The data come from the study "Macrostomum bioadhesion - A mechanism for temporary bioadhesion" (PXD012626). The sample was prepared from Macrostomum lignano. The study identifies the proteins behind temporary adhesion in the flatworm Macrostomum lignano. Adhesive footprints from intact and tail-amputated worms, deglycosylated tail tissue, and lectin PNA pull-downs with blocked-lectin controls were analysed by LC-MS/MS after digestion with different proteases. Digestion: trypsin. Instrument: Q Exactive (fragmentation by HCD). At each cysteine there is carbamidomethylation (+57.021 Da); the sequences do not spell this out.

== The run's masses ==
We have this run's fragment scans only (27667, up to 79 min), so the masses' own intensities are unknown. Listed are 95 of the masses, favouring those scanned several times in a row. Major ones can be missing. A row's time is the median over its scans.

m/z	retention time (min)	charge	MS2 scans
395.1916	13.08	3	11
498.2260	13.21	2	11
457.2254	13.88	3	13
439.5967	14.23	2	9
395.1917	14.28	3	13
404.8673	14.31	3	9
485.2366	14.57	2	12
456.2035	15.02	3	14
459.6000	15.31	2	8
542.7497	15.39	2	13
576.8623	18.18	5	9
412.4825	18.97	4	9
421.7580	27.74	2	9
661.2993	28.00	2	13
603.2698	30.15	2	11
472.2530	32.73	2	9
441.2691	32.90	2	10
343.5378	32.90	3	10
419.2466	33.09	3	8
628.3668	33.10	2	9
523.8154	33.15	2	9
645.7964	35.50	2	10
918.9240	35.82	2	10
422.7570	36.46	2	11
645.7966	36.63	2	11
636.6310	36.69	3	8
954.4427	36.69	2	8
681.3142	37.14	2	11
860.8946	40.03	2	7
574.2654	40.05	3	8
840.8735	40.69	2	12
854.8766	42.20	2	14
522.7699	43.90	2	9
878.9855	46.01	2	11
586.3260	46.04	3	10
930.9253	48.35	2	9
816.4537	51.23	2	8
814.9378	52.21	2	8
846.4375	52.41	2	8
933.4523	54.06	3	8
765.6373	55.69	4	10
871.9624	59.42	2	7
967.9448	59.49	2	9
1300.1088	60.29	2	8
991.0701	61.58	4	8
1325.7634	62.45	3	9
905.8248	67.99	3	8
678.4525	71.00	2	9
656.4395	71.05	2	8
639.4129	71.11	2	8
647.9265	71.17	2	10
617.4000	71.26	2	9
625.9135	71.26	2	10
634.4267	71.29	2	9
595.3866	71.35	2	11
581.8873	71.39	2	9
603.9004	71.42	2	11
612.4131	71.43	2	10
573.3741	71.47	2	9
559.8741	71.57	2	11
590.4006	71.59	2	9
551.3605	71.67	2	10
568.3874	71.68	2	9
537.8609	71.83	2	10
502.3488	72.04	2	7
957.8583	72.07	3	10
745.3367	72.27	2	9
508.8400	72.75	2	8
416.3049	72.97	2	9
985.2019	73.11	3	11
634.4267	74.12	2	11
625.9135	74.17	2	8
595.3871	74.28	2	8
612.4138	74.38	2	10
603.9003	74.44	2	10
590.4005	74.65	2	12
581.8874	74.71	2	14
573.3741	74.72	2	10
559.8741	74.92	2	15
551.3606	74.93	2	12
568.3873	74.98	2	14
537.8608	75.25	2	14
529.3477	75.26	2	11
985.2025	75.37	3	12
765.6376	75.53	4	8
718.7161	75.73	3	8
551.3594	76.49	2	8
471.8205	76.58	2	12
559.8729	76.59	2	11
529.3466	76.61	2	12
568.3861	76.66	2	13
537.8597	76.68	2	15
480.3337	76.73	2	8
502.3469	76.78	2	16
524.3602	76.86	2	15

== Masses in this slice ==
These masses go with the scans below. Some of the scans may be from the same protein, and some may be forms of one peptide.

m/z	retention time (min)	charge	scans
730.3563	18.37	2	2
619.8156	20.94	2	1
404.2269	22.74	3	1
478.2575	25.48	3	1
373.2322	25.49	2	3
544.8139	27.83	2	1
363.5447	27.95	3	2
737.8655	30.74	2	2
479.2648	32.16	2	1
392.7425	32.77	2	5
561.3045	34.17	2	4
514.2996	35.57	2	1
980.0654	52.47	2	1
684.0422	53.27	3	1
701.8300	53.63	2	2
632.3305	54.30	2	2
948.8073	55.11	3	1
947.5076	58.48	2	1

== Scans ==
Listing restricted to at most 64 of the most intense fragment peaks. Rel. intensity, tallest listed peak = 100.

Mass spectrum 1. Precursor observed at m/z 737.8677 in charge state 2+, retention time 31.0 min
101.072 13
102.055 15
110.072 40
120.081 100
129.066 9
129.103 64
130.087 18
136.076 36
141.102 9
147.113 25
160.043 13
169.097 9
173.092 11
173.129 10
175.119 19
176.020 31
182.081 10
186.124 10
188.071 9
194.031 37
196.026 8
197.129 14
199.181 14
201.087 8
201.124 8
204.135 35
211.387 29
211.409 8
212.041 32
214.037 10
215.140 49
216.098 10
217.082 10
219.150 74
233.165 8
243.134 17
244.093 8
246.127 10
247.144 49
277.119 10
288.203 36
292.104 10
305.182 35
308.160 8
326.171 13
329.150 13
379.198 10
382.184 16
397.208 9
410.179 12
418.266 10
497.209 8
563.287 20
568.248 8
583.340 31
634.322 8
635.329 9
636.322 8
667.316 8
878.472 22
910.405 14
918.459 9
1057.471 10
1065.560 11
Peak labels:
147.113 y1 +K
204.135 y2 +G
305.182 y3 +T
418.266 y4 +L
1065.560 y10
129.066 b2 +AG
216.098 b3 +S
410.179 b5 +GH
497.209 b6 +S
568.248 b7 +A
667.316 b8 +V
910.405 b10 +NE
1057.471 b11 +F
129.103 y1-H2O
130.087 y1-NH3
186.124 y2-H2O
101.072 a2
382.184 a5
102.055 immonium E
110.072 immonium H
120.081 immonium F
Peptide call: AGSGHSAVNEFLTGK
Est. probability: 0.99
Protein: Uncharacterized protein (BOX15_Mlig005059g1, A0A267F8Y3)

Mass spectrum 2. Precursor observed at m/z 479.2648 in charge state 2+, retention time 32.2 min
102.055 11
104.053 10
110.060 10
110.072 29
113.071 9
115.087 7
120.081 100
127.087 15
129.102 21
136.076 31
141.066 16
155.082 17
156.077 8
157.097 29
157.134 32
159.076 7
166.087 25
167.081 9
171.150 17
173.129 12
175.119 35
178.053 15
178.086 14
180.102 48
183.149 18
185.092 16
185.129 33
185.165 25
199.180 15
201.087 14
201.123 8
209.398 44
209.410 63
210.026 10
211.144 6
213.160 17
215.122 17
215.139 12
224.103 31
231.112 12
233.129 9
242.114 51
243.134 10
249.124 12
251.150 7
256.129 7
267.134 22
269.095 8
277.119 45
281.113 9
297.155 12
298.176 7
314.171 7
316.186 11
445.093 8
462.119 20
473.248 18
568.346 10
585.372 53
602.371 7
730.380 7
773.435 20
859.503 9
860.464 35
Peak labels:
175.119 y1 +R
585.372 y5
773.435 y7 +GM
860.464 y8 +S
185.092 b2 +PS
242.114 b3 +G
568.346 y5-NH3
167.081 b2-H2O
224.103 b3-H2O
157.097 a2
298.176 internal-PIS
104.053 immonium M
Peptide call: PSGMPISIR
Est. probability: 0.75
Protein: non-specific serine/threonine protein kinase (BOX15_Mlig029879g2, A0A267G9F9), if the peptide is right

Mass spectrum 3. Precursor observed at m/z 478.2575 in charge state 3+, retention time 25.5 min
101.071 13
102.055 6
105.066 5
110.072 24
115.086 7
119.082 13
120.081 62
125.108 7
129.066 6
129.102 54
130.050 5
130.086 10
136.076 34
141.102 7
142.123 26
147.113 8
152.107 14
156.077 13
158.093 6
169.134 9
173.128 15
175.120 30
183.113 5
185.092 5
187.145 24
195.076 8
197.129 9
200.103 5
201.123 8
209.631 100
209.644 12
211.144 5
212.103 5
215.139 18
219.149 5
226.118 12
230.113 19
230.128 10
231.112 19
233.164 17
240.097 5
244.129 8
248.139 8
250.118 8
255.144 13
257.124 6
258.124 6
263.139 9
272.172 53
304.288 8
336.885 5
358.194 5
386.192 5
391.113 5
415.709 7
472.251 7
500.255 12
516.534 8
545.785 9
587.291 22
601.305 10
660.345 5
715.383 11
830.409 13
Peak labels:
175.120 y1 +R
272.172 y2 +P
500.255 y4 +NN
587.291 y5 +S
715.383 y6 +K
358.194 y6²⁺
830.409 y7 +D
415.709 y7²⁺
472.251 y8²⁺ +L
545.785 y9²⁺ +F
660.345 y11²⁺ +TQ
215.139 b2 +LT
158.093 y1-NH3
255.144 y2-NH3
601.305 y10-NH3²⁺
197.129 b2-H2O
187.145 a2
101.071 immonium Q
120.081 immonium F
Peptide call: LTQFLDKSNNPR
Est. probability: 0.99
Protein: calcium/calmodulin-dependent protein kinase (BOX15_Mlig000566g3, A0A267F019)

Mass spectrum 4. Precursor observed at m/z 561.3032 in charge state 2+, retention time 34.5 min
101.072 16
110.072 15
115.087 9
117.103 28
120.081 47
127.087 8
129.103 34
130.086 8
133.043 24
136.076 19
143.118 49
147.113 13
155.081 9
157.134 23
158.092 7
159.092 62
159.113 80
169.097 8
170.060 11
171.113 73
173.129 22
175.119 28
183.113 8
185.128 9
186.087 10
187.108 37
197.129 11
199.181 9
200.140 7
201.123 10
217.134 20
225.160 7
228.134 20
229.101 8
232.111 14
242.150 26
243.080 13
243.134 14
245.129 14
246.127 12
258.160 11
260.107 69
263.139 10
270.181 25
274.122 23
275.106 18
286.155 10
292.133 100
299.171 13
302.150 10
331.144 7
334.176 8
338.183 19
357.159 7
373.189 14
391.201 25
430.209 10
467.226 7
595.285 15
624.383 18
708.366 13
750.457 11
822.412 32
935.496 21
Peak labels:
175.119 y1 +R
338.183 y2 +Y
467.226 y3 +E
595.285 y4 +Q
708.366 y5 +L
822.412 y6 +N
935.496 y7 +I
187.108 b2 +SV
158.092 y1-NH3
169.097 b2-H2O
159.113 a2
101.072 immonium Q
136.076 immonium Y
Peptide call: SVINLQEYR
Est. probability: 0.99
Protein: FAS1 domain-containing protein (A0A1I8F287)

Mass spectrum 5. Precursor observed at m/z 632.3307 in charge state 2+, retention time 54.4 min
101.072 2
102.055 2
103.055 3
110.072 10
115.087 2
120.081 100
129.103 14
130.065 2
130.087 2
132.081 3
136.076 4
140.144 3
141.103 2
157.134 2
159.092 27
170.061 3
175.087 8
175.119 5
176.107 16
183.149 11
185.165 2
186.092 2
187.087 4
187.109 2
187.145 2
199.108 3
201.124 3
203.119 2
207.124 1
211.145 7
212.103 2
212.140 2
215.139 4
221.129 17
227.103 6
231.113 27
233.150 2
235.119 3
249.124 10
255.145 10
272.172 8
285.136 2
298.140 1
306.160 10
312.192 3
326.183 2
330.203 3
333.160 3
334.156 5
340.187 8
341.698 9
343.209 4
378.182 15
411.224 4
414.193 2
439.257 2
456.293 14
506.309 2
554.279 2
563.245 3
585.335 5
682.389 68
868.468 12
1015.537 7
Peak labels:
175.119 y1 +R
272.172 y2 +P
343.209 y3 +A
456.293 y4 +L
585.335 y5 +E
682.389 y6 +P
341.698 y6²⁺
868.468 y7 +W
1015.537 y8 +F
249.124 b2 +FT
255.145 y2-NH3
326.183 y3-NH3
231.113 b2-H2O
378.182 b3-H2O
221.129 a2
199.108 internal-PE-CO
227.103 internal-PE
306.160 internal-FW-CO
334.156 internal-FW
340.187 internal-PEL
411.224 internal-PELA
102.055 immonium E
120.081 immonium F
159.092 immonium W
Peptide call: FTFWPELAPR
Est. probability: 0.99
Protein: Uncharacterized protein (BOX15_Mlig030984g2, A0A267GZ58)

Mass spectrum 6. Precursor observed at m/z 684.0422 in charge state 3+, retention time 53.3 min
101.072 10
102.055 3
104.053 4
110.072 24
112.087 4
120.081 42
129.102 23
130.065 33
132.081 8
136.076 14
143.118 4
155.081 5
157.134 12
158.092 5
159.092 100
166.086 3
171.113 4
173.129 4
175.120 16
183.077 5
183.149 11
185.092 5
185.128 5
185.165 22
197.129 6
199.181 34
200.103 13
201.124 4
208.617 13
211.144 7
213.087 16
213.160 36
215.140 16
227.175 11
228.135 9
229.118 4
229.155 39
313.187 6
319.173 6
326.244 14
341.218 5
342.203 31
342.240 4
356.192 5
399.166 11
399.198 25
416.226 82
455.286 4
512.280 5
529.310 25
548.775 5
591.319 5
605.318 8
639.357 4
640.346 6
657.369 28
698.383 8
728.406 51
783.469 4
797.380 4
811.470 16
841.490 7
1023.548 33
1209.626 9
Peak labels:
175.120 y1 +R
319.173 y3 +GS
416.226 y4 +P
208.617 y4²⁺
529.310 y5 +L
657.369 y6 +Q
728.406 y7 +A
841.490 y8 +L
227.175 b2 +LL
698.383 b6
811.470 b7 +L
1023.548 b9 +PD
512.280 b9²⁺
1209.626 b10 +W
605.318 b10²⁺
158.092 y1-NH3
399.198 y4-NH3
200.103 y4-NH3²⁺
639.357 y6-H2O
640.346 y6-NH3
356.192 y7-NH3²⁺
199.181 a2
783.469 a7
155.081 internal-PG
157.134 internal-LA-CO
183.149 internal-LP-CO
185.092 internal-PD-CO
185.128 internal-LA
211.144 internal-LP
213.087 internal-PD
313.187 internal-LAQ
399.166 internal-PDW
101.072 immonium Q
102.055 immonium E
112.087 immonium R-NH3
159.092 immonium W
Peptide call: LLADRELPDWLAQLPGSR
Est. probability: 0.99
Protein: FAS1 domain-containing protein (A0A1I8F287)

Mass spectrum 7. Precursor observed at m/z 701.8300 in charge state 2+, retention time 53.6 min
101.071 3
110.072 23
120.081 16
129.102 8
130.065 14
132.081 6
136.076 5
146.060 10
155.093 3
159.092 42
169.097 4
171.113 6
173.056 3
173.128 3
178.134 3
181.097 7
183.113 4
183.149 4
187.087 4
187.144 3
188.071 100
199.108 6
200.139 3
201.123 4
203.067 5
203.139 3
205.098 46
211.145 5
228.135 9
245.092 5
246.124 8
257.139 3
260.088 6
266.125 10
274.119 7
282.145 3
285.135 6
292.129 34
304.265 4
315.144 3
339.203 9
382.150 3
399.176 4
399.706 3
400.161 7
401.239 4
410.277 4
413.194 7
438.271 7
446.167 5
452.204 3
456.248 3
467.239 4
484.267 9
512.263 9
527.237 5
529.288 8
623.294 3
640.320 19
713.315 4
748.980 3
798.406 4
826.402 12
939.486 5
Peak labels: no assignments
Peptide call: unassigned

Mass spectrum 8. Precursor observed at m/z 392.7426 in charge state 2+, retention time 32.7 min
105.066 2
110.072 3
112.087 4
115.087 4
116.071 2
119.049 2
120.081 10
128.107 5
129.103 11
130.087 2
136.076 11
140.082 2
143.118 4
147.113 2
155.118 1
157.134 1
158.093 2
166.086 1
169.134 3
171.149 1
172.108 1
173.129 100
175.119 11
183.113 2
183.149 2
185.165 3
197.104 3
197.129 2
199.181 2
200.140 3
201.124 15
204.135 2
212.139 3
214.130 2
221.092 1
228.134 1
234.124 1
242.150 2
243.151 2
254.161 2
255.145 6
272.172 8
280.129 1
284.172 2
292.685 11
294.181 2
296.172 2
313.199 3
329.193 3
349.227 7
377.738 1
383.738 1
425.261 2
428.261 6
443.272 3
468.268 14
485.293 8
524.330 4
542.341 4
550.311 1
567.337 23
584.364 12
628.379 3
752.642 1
Peak labels: no assignments
Peptide call: not identified

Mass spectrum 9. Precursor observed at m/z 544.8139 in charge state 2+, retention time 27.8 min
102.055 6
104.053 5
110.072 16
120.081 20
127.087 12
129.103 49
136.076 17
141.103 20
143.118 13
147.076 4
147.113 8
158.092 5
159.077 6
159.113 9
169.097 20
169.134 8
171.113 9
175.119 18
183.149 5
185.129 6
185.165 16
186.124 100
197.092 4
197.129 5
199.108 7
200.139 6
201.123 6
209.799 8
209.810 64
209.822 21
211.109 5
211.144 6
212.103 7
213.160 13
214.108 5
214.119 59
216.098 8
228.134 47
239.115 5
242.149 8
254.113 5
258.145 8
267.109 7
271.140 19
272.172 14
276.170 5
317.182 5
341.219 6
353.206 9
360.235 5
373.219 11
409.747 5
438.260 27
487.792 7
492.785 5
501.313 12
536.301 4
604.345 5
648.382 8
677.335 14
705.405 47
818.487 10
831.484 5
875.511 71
Peak labels:
175.119 y1 +R
272.172 y2 +P
373.219 y3 +T
501.313 y4 +K
648.382 y5 +F
705.405 y6 +G
353.206 y6²⁺
818.487 y7 +L
409.747 y7²⁺
875.511 y8 +G
438.260 y8²⁺
487.792 y9²⁺ +V
214.119 b2 +NV
271.140 b3 +G
158.092 y1-NH3
197.092 b2-NH3
254.113 b3-NH3
186.124 a2
536.301 p-NH3²⁺
143.118 internal-GL-CO
171.113 internal-GL
199.108 internal-TP
228.134 internal-GLG
276.170 internal-FK
120.081 immonium F
Peptide call: NVGLGFKTPR
Est. probability: 0.99
Protein: Small ribosomal subunit protein uS17 (BOX15_Mlig014973g1, A0A267DMY8)

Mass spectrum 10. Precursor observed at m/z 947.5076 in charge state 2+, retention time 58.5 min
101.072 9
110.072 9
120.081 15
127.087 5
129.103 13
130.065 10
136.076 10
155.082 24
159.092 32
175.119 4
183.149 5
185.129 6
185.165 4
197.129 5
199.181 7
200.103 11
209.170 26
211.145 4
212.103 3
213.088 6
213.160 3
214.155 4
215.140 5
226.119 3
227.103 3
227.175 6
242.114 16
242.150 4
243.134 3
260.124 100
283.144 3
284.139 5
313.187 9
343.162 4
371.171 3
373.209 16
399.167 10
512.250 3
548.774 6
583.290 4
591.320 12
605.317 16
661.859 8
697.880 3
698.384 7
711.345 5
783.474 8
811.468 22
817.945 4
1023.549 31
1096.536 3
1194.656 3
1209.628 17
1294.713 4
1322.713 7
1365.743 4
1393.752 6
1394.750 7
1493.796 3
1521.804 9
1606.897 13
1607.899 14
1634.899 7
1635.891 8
Against scan 6, this peptide measures about 156.10 Da lighter. Shared peaks include that scan's b2, b6, b7, b9, b10 and b10²⁺. Shifted by that mass: that scan's y4 to 260.124 (y3 here), y5 to 373.209 (y4 here).
Peak labels:
260.124 y3 +PGS
373.209 y4 +L
227.175 b2 +LL
698.384 b6
811.468 b7 +L
1023.549 b9 +PD
1209.628 b10 +W
605.317 b10²⁺
1322.713 b11 +L
661.859 b11²⁺
1393.752 b12 +A
1521.804 b13 +Q
1634.899 b14 +L
817.945 b14²⁺
242.114 y3-H2O
199.181 a2
783.474 a7
1294.713 a11
1606.897 a14
127.087 internal-PG-CO
155.082 internal-PG
183.149 internal-LP-CO
185.129 internal-LA
200.103 internal-AQ
211.145 internal-LP
213.088 internal-PD
214.155 internal-QL-CO
215.140 internal-EL-CO
242.150 internal-QL
243.134 internal-EL
313.187 internal-LAQ
399.167 internal-PDW
512.250 internal-LPDW
583.290 internal-PDWLA
711.345 internal-PDWLAQ
101.072 immonium Q
159.092 immonium W
1394.750 b12+i
1607.899 a14+i
1635.891 b14+i
Peptide call: LLADRELPDWLAQLPGS
Est. probability: 0.99
Protein: FAS1 domain-containing protein (A0A1I8F287)

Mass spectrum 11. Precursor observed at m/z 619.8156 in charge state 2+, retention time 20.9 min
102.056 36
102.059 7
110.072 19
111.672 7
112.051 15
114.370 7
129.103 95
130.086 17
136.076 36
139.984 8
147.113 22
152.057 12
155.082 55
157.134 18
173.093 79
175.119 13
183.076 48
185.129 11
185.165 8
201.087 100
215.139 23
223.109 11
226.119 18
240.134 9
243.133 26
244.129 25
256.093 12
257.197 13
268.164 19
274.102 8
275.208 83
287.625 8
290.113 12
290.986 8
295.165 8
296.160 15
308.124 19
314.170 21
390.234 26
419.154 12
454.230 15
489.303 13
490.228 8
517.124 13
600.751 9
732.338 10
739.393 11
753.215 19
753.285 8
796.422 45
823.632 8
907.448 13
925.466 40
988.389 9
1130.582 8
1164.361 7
Peak labels:
147.113 y1 +K
275.208 y2 +K
390.234 y3 +D
489.303 y4 +V
739.393 y6 +SY
796.422 y7 +G
925.466 y8 +E
201.087 b2 +EA
314.170 b3 +I
129.103 y1-H2O
130.086 y1-NH3
257.197 y2-H2O
907.448 y8-H2O
454.230 y8-H2O²⁺
183.076 b2-H2O
296.160 b3-H2O
102.056 a1
173.093 a2
157.134 internal-AI-CO
185.129 internal-AI
215.139 internal-IE-CO
243.133 internal-IE
244.129 internal-DK
256.093 internal-EGS-H2O
274.102 internal-EGS
290.113 internal-GSY-H2O
308.124 internal-GSY
136.076 immonium Y
Peptide call: EAIEGSYVDKK
Est. probability: 0.99
Protein: Small ribosomal subunit protein uS17 (BOX15_Mlig014973g1, A0A267DMY8)

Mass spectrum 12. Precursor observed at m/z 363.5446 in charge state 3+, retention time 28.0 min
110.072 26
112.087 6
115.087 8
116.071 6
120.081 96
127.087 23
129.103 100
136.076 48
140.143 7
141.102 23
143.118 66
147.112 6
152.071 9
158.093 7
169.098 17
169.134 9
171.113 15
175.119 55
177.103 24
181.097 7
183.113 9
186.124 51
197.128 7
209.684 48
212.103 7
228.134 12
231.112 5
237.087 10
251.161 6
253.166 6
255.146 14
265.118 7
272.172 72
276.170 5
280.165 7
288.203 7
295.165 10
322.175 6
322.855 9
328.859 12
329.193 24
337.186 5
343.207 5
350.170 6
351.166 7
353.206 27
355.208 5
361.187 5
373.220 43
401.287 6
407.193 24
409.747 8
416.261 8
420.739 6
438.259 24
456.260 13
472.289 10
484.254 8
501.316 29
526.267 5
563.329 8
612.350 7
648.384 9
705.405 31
The same neutral mass as scan 9, in a different charge state and at about the same time. Recurring here: scan 9's y2, y3, y4, y5, y6, y6²⁺, y7²⁺ and y8²⁺.
Peak labels:
175.119 y1 +R
272.172 y2 +P
373.220 y3 +T
501.316 y4 +K
251.161 y4²⁺
648.384 y5 +F
705.405 y6 +G
353.206 y6²⁺
409.747 y7²⁺ +L
438.259 y8²⁺ +G
158.093 y1-NH3
255.146 y2-NH3
355.208 y3-H2O
186.124 a2
143.118 internal-GL-CO
171.113 internal-GL
228.134 internal-GLG
276.170 internal-FK
112.087 immonium R-NH3
120.081 immonium F
Peptide call: NVGLGFKTPR
Est. probability: 0.99
Protein: Small ribosomal subunit protein uS17 (BOX15_Mlig014973g1, A0A267DMY8)

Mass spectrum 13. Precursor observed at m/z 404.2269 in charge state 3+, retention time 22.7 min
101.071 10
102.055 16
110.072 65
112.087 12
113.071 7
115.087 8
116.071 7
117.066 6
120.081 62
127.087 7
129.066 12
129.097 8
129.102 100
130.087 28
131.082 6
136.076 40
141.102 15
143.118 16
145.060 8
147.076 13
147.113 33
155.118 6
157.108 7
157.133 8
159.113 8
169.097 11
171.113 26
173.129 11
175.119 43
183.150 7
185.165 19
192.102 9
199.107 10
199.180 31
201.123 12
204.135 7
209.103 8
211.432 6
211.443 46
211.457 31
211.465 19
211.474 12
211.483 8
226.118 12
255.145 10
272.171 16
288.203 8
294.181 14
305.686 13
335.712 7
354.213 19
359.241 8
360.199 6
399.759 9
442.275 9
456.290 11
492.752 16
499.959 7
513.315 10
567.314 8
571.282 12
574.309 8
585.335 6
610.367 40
Peak labels:
147.113 y1 +K
294.181 y2 +F
567.314 y5 +TAT
492.752 y9²⁺
129.102 y1-H2O
130.087 y1-NH3
199.180 a2
120.081 immonium F
Peptide call: ILSSDKTATFK
Est. probability: 0.70
Protein: Elongation factor Tu (A0A1I8HY64), if the peptide is right

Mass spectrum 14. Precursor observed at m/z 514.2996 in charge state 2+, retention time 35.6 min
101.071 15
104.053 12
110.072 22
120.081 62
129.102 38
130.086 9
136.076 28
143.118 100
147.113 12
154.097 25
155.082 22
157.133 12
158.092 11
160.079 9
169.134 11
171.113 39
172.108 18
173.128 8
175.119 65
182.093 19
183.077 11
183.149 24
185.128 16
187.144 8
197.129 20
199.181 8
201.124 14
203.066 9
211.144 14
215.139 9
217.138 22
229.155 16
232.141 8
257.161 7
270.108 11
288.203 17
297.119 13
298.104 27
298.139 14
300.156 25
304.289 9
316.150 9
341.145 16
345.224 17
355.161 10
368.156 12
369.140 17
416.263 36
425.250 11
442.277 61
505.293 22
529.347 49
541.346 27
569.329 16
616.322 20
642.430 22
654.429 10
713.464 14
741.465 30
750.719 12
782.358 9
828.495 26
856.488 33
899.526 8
Peak labels:
175.119 y1 +R
345.224 y3 +AV
416.263 y4 +A
529.347 y5 +L
642.430 y6 +L
713.464 y7 +A
828.495 y8 +D
899.526 y9 +A
158.092 y1-NH3
257.161 y2-NH3
182.093 b2-H2O
183.077 b2-NH3
297.119 b3-H2O
298.104 b3-NH3
368.156 b4-H2O
369.140 b4-NH3
101.071 a1
172.108 a2
505.293 p-H2O²⁺
300.156 internal-DAL
Peptide call: QADALLAAVR
Est. probability: 0.99
Protein: Uncharacterized protein (BOX15_Mlig014073g2, A0A267G2F4)
Probable second peptide in the scan: AVDSLVPIGR, 2+, precursor 513.80. Ions: b2 171.113, y2 232.141, y4 442.277, y5 541.346, y6 654.429, y7 741.465, y8 856.488

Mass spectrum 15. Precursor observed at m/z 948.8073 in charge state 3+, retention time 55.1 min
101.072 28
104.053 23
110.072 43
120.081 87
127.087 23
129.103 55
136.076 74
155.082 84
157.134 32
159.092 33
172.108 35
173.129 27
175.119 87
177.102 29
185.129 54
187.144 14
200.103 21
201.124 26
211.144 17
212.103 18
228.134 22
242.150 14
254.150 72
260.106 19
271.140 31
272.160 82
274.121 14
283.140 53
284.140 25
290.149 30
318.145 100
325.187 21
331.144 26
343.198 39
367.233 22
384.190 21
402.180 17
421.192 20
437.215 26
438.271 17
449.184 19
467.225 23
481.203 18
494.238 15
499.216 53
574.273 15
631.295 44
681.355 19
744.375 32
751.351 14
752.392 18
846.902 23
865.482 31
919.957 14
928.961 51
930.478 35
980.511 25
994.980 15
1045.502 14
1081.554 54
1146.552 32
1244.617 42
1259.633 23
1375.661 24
Peak labels:
175.119 y1 +R
290.149 y2 +D
437.215 y3 +F
574.273 y4 +H
631.295 y5 +G
744.375 y6 +L
930.478 y8 +SV
1045.502 y9 +D
1146.552 y10 +T
1259.633 y11 +L
928.961 y17²⁺
185.129 b2 +LA
272.160 b3 +S
919.957 y17-H2O²⁺
254.150 b3-H2O
367.233 b4-H2O
438.271 b5-H2O
157.134 a2
271.140 internal-QAA
274.121 internal-AAM
283.140 internal-PGQ
331.144 internal-AMQ
343.198 internal-ASLA
384.190 internal-PGQT
402.180 internal-AMQA
499.216 internal-PGQTD
101.072 immonium Q
104.053 immonium M
110.072 immonium H
120.081 immonium F
Peptide call: LASLAMQAAMPGQTDVLTDSVLGHFDR
Est. probability: 0.99
Protein: TPR_REGION domain-containing protein (A0A1I8HFR7)
Probable second peptide in the scan: GFPGYMYTDLATIYER, 2+, precursor 948.94. Ions: y3 467.225, y5 681.355, y6 752.392, y7 865.482, y8 980.511, y9 1081.554, y10 1244.617, y11 1375.661

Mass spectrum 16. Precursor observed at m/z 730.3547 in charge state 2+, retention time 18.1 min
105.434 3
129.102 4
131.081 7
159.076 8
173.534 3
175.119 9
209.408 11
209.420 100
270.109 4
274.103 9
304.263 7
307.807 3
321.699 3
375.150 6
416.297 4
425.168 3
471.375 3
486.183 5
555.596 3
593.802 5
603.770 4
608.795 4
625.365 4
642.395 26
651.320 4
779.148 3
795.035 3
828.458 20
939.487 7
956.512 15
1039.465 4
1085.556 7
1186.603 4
Peak labels:
175.119 y1 +R
416.297 y3 +KI
642.395 y5 +PE
828.458 y7 +GE
956.512 y8 +Q
1085.556 y9 +E
1186.603 y10 +T
593.802 y10²⁺
651.320 y11²⁺ +D
159.076 b2 +SA
274.103 b3 +D
375.150 b4 +T
625.365 y5-NH3
939.487 y8-NH3
486.183 b5-H2O
131.081 a2
Peptide call: SADTEQGEPEKIR
Est. probability: 0.99
Protein: Uncharacterized protein (BOX15_Mlig005152g1, A0A267GCW9)

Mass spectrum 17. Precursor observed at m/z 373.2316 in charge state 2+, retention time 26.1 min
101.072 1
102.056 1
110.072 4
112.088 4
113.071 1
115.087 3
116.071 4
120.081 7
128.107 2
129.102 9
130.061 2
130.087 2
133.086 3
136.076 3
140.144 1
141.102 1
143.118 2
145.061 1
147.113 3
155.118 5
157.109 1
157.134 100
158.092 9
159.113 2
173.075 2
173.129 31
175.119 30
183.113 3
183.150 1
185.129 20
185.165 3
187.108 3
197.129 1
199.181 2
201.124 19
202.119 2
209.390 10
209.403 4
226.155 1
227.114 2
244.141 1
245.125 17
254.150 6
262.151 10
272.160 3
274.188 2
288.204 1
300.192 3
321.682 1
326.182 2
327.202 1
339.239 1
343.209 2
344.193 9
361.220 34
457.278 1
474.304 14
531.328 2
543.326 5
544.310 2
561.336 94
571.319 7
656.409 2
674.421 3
Peak labels:
175.119 y1 +R
262.151 y2 +S
361.220 y3 +V
474.304 y4 +I
561.336 y5 +S
674.421 y6 +L
185.129 b2 +AL
272.160 b3 +S
157.109 y1-H2O
158.092 y1-NH3
244.141 y2-H2O
245.125 y2-NH3
343.209 y3-H2O
344.193 y3-NH3
457.278 y4-NH3
543.326 y5-H2O
544.310 y5-NH3
656.409 y6-H2O
254.150 b3-H2O
157.134 a2
159.113 internal-VS-CO
173.129 internal-LS-CO
183.113 internal-LS-H2O
187.108 internal-VS
201.124 internal-LS
300.192 internal-SIV
112.088 immonium R-NH3
Peptide call: ALSIVSR
Est. probability: 0.50
Close rivals: ALSLVSR (confidence 0.50)
Protein: Uncharacterized protein (BOX15_Mlig014539g2, A0A267FLR8)

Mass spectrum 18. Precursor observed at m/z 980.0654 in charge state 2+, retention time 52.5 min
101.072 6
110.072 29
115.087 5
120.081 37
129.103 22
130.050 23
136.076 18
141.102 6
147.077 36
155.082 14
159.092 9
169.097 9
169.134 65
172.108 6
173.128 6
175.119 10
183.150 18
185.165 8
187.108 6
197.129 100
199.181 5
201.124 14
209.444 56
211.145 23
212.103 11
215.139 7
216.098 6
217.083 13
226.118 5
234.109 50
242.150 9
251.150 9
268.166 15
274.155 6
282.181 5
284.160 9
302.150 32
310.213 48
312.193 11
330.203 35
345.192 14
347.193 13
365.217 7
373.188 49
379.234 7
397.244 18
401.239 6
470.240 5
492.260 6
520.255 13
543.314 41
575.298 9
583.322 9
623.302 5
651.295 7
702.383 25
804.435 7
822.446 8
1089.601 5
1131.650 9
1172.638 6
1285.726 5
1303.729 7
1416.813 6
Peak labels: no assignments
Peptide call: unassigned

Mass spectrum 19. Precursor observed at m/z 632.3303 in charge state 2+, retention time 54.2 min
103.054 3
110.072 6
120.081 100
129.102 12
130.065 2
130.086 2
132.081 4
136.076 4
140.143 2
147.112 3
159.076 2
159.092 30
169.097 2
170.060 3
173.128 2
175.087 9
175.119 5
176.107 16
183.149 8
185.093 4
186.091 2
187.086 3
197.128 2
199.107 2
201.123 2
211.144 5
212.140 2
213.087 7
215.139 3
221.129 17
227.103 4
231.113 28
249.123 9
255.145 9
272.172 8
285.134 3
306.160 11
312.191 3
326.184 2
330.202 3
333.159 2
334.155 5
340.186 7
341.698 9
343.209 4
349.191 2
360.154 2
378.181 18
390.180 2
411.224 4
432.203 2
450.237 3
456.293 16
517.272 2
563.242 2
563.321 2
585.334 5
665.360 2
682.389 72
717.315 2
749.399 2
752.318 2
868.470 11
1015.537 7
Same precursor as scan 5 and at about the same time. Recurring here: scan 5's y2, y3, y4, y5, y6, y6²⁺, y7 and y8.
Peak labels:
175.119 y1 +R
272.172 y2 +P
343.209 y3 +A
456.293 y4 +L
585.334 y5 +E
682.389 y6 +P
341.698 y6²⁺
868.470 y7 +W
1015.537 y8 +F
249.123 b2 +FT
255.145 y2-NH3
326.184 y3-NH3
665.360 y6-NH3
231.113 b2-H2O
378.181 b3-H2O
221.129 a2
169.097 internal-AP
199.107 internal-PE-CO
227.103 internal-PE
306.160 internal-FW-CO
334.155 internal-FW
340.186 internal-PEL
411.224 internal-PELA
120.081 immonium F
159.092 immonium W
Peptide call: FTFWPELAPR
Est. probability: 0.99
Protein: Uncharacterized protein (BOX15_Mlig030984g2, A0A267GZ58)
Probable second peptide in the scan: GVPDFWLTAMK, 2+, precursor 632.82. Ions: y1 147.112, y3 349.191, y4 450.237, y5 563.321, y6 749.399

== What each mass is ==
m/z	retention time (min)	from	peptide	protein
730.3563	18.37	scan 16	SADTEQGEPEKIR	Uncharacterized protein (A0A267GCW9)
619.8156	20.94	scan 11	EAIEGSYVDKK	Small ribosomal subunit protein uS17 (A0A267DMY8)
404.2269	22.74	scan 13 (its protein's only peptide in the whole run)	ILSSDKTATFK (uncertain)	Elongation factor Tu (A0A1I8HY64), if the peptide is right (rests on one peptide)
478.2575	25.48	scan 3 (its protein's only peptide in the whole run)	LTQFLDKSNNPR	calcium/calmodulin-dependent protein kinase (A0A267F019) (rests on one peptide)
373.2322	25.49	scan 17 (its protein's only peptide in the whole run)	ALSIVSR (I or L uncertain)	Uncharacterized protein (A0A267FLR8) (rests on one peptide)
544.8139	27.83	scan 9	NVGLGFKTPR	Small ribosomal subunit protein uS17 (A0A267DMY8)
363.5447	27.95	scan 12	NVGLGFKTPR	Small ribosomal subunit protein uS17 (A0A267DMY8)
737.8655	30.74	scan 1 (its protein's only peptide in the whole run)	AGSGHSAVNEFLTGK	Uncharacterized protein (A0A267F8Y3) (rests on one peptide)
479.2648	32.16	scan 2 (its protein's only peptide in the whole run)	PSGMPISIR (uncertain)	non-specific serine/threonine protein kinase (A0A267G9F9), if the peptide is right (rests on one peptide)
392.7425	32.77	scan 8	no label	-
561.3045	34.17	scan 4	SVINLQEYR	FAS1 domain-containing protein (A0A1I8F287)
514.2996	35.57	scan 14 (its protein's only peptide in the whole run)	QADALLAAVR	Uncharacterized protein (A0A267G2F4) (rests on one peptide)
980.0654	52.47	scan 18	no label	-
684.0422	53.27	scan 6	LLADRELPDWLAQLPGSR	FAS1 domain-containing protein (A0A1I8F287)
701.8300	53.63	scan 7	no label	-
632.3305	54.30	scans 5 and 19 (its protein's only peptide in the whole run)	FTFWPELAPR	Uncharacterized protein (A0A267GZ58) (rests on one peptide)
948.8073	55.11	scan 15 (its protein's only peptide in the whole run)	LASLAMQAAMPGQTDVLTDSVLGHFDR	TPR_REGION domain-containing protein (A0A1I8HFR7) (rests on one peptide)
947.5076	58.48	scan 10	LLADRELPDWLAQLPGS	FAS1 domain-containing protein (A0A1I8F287)

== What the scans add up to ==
- Scans 4, 6 and 10: 3 peptides of FAS1 domain-containing protein (A0A1I8F287). These scans cover residues 366-374 and 469-486 of its 912 residues.
- Scans 9, 11 and 12: 2 peptides of Small ribosomal subunit protein uS17 (BOX15_Mlig014973g1, A0A267DMY8). These scans cover residues 34-54 of its 155 residues.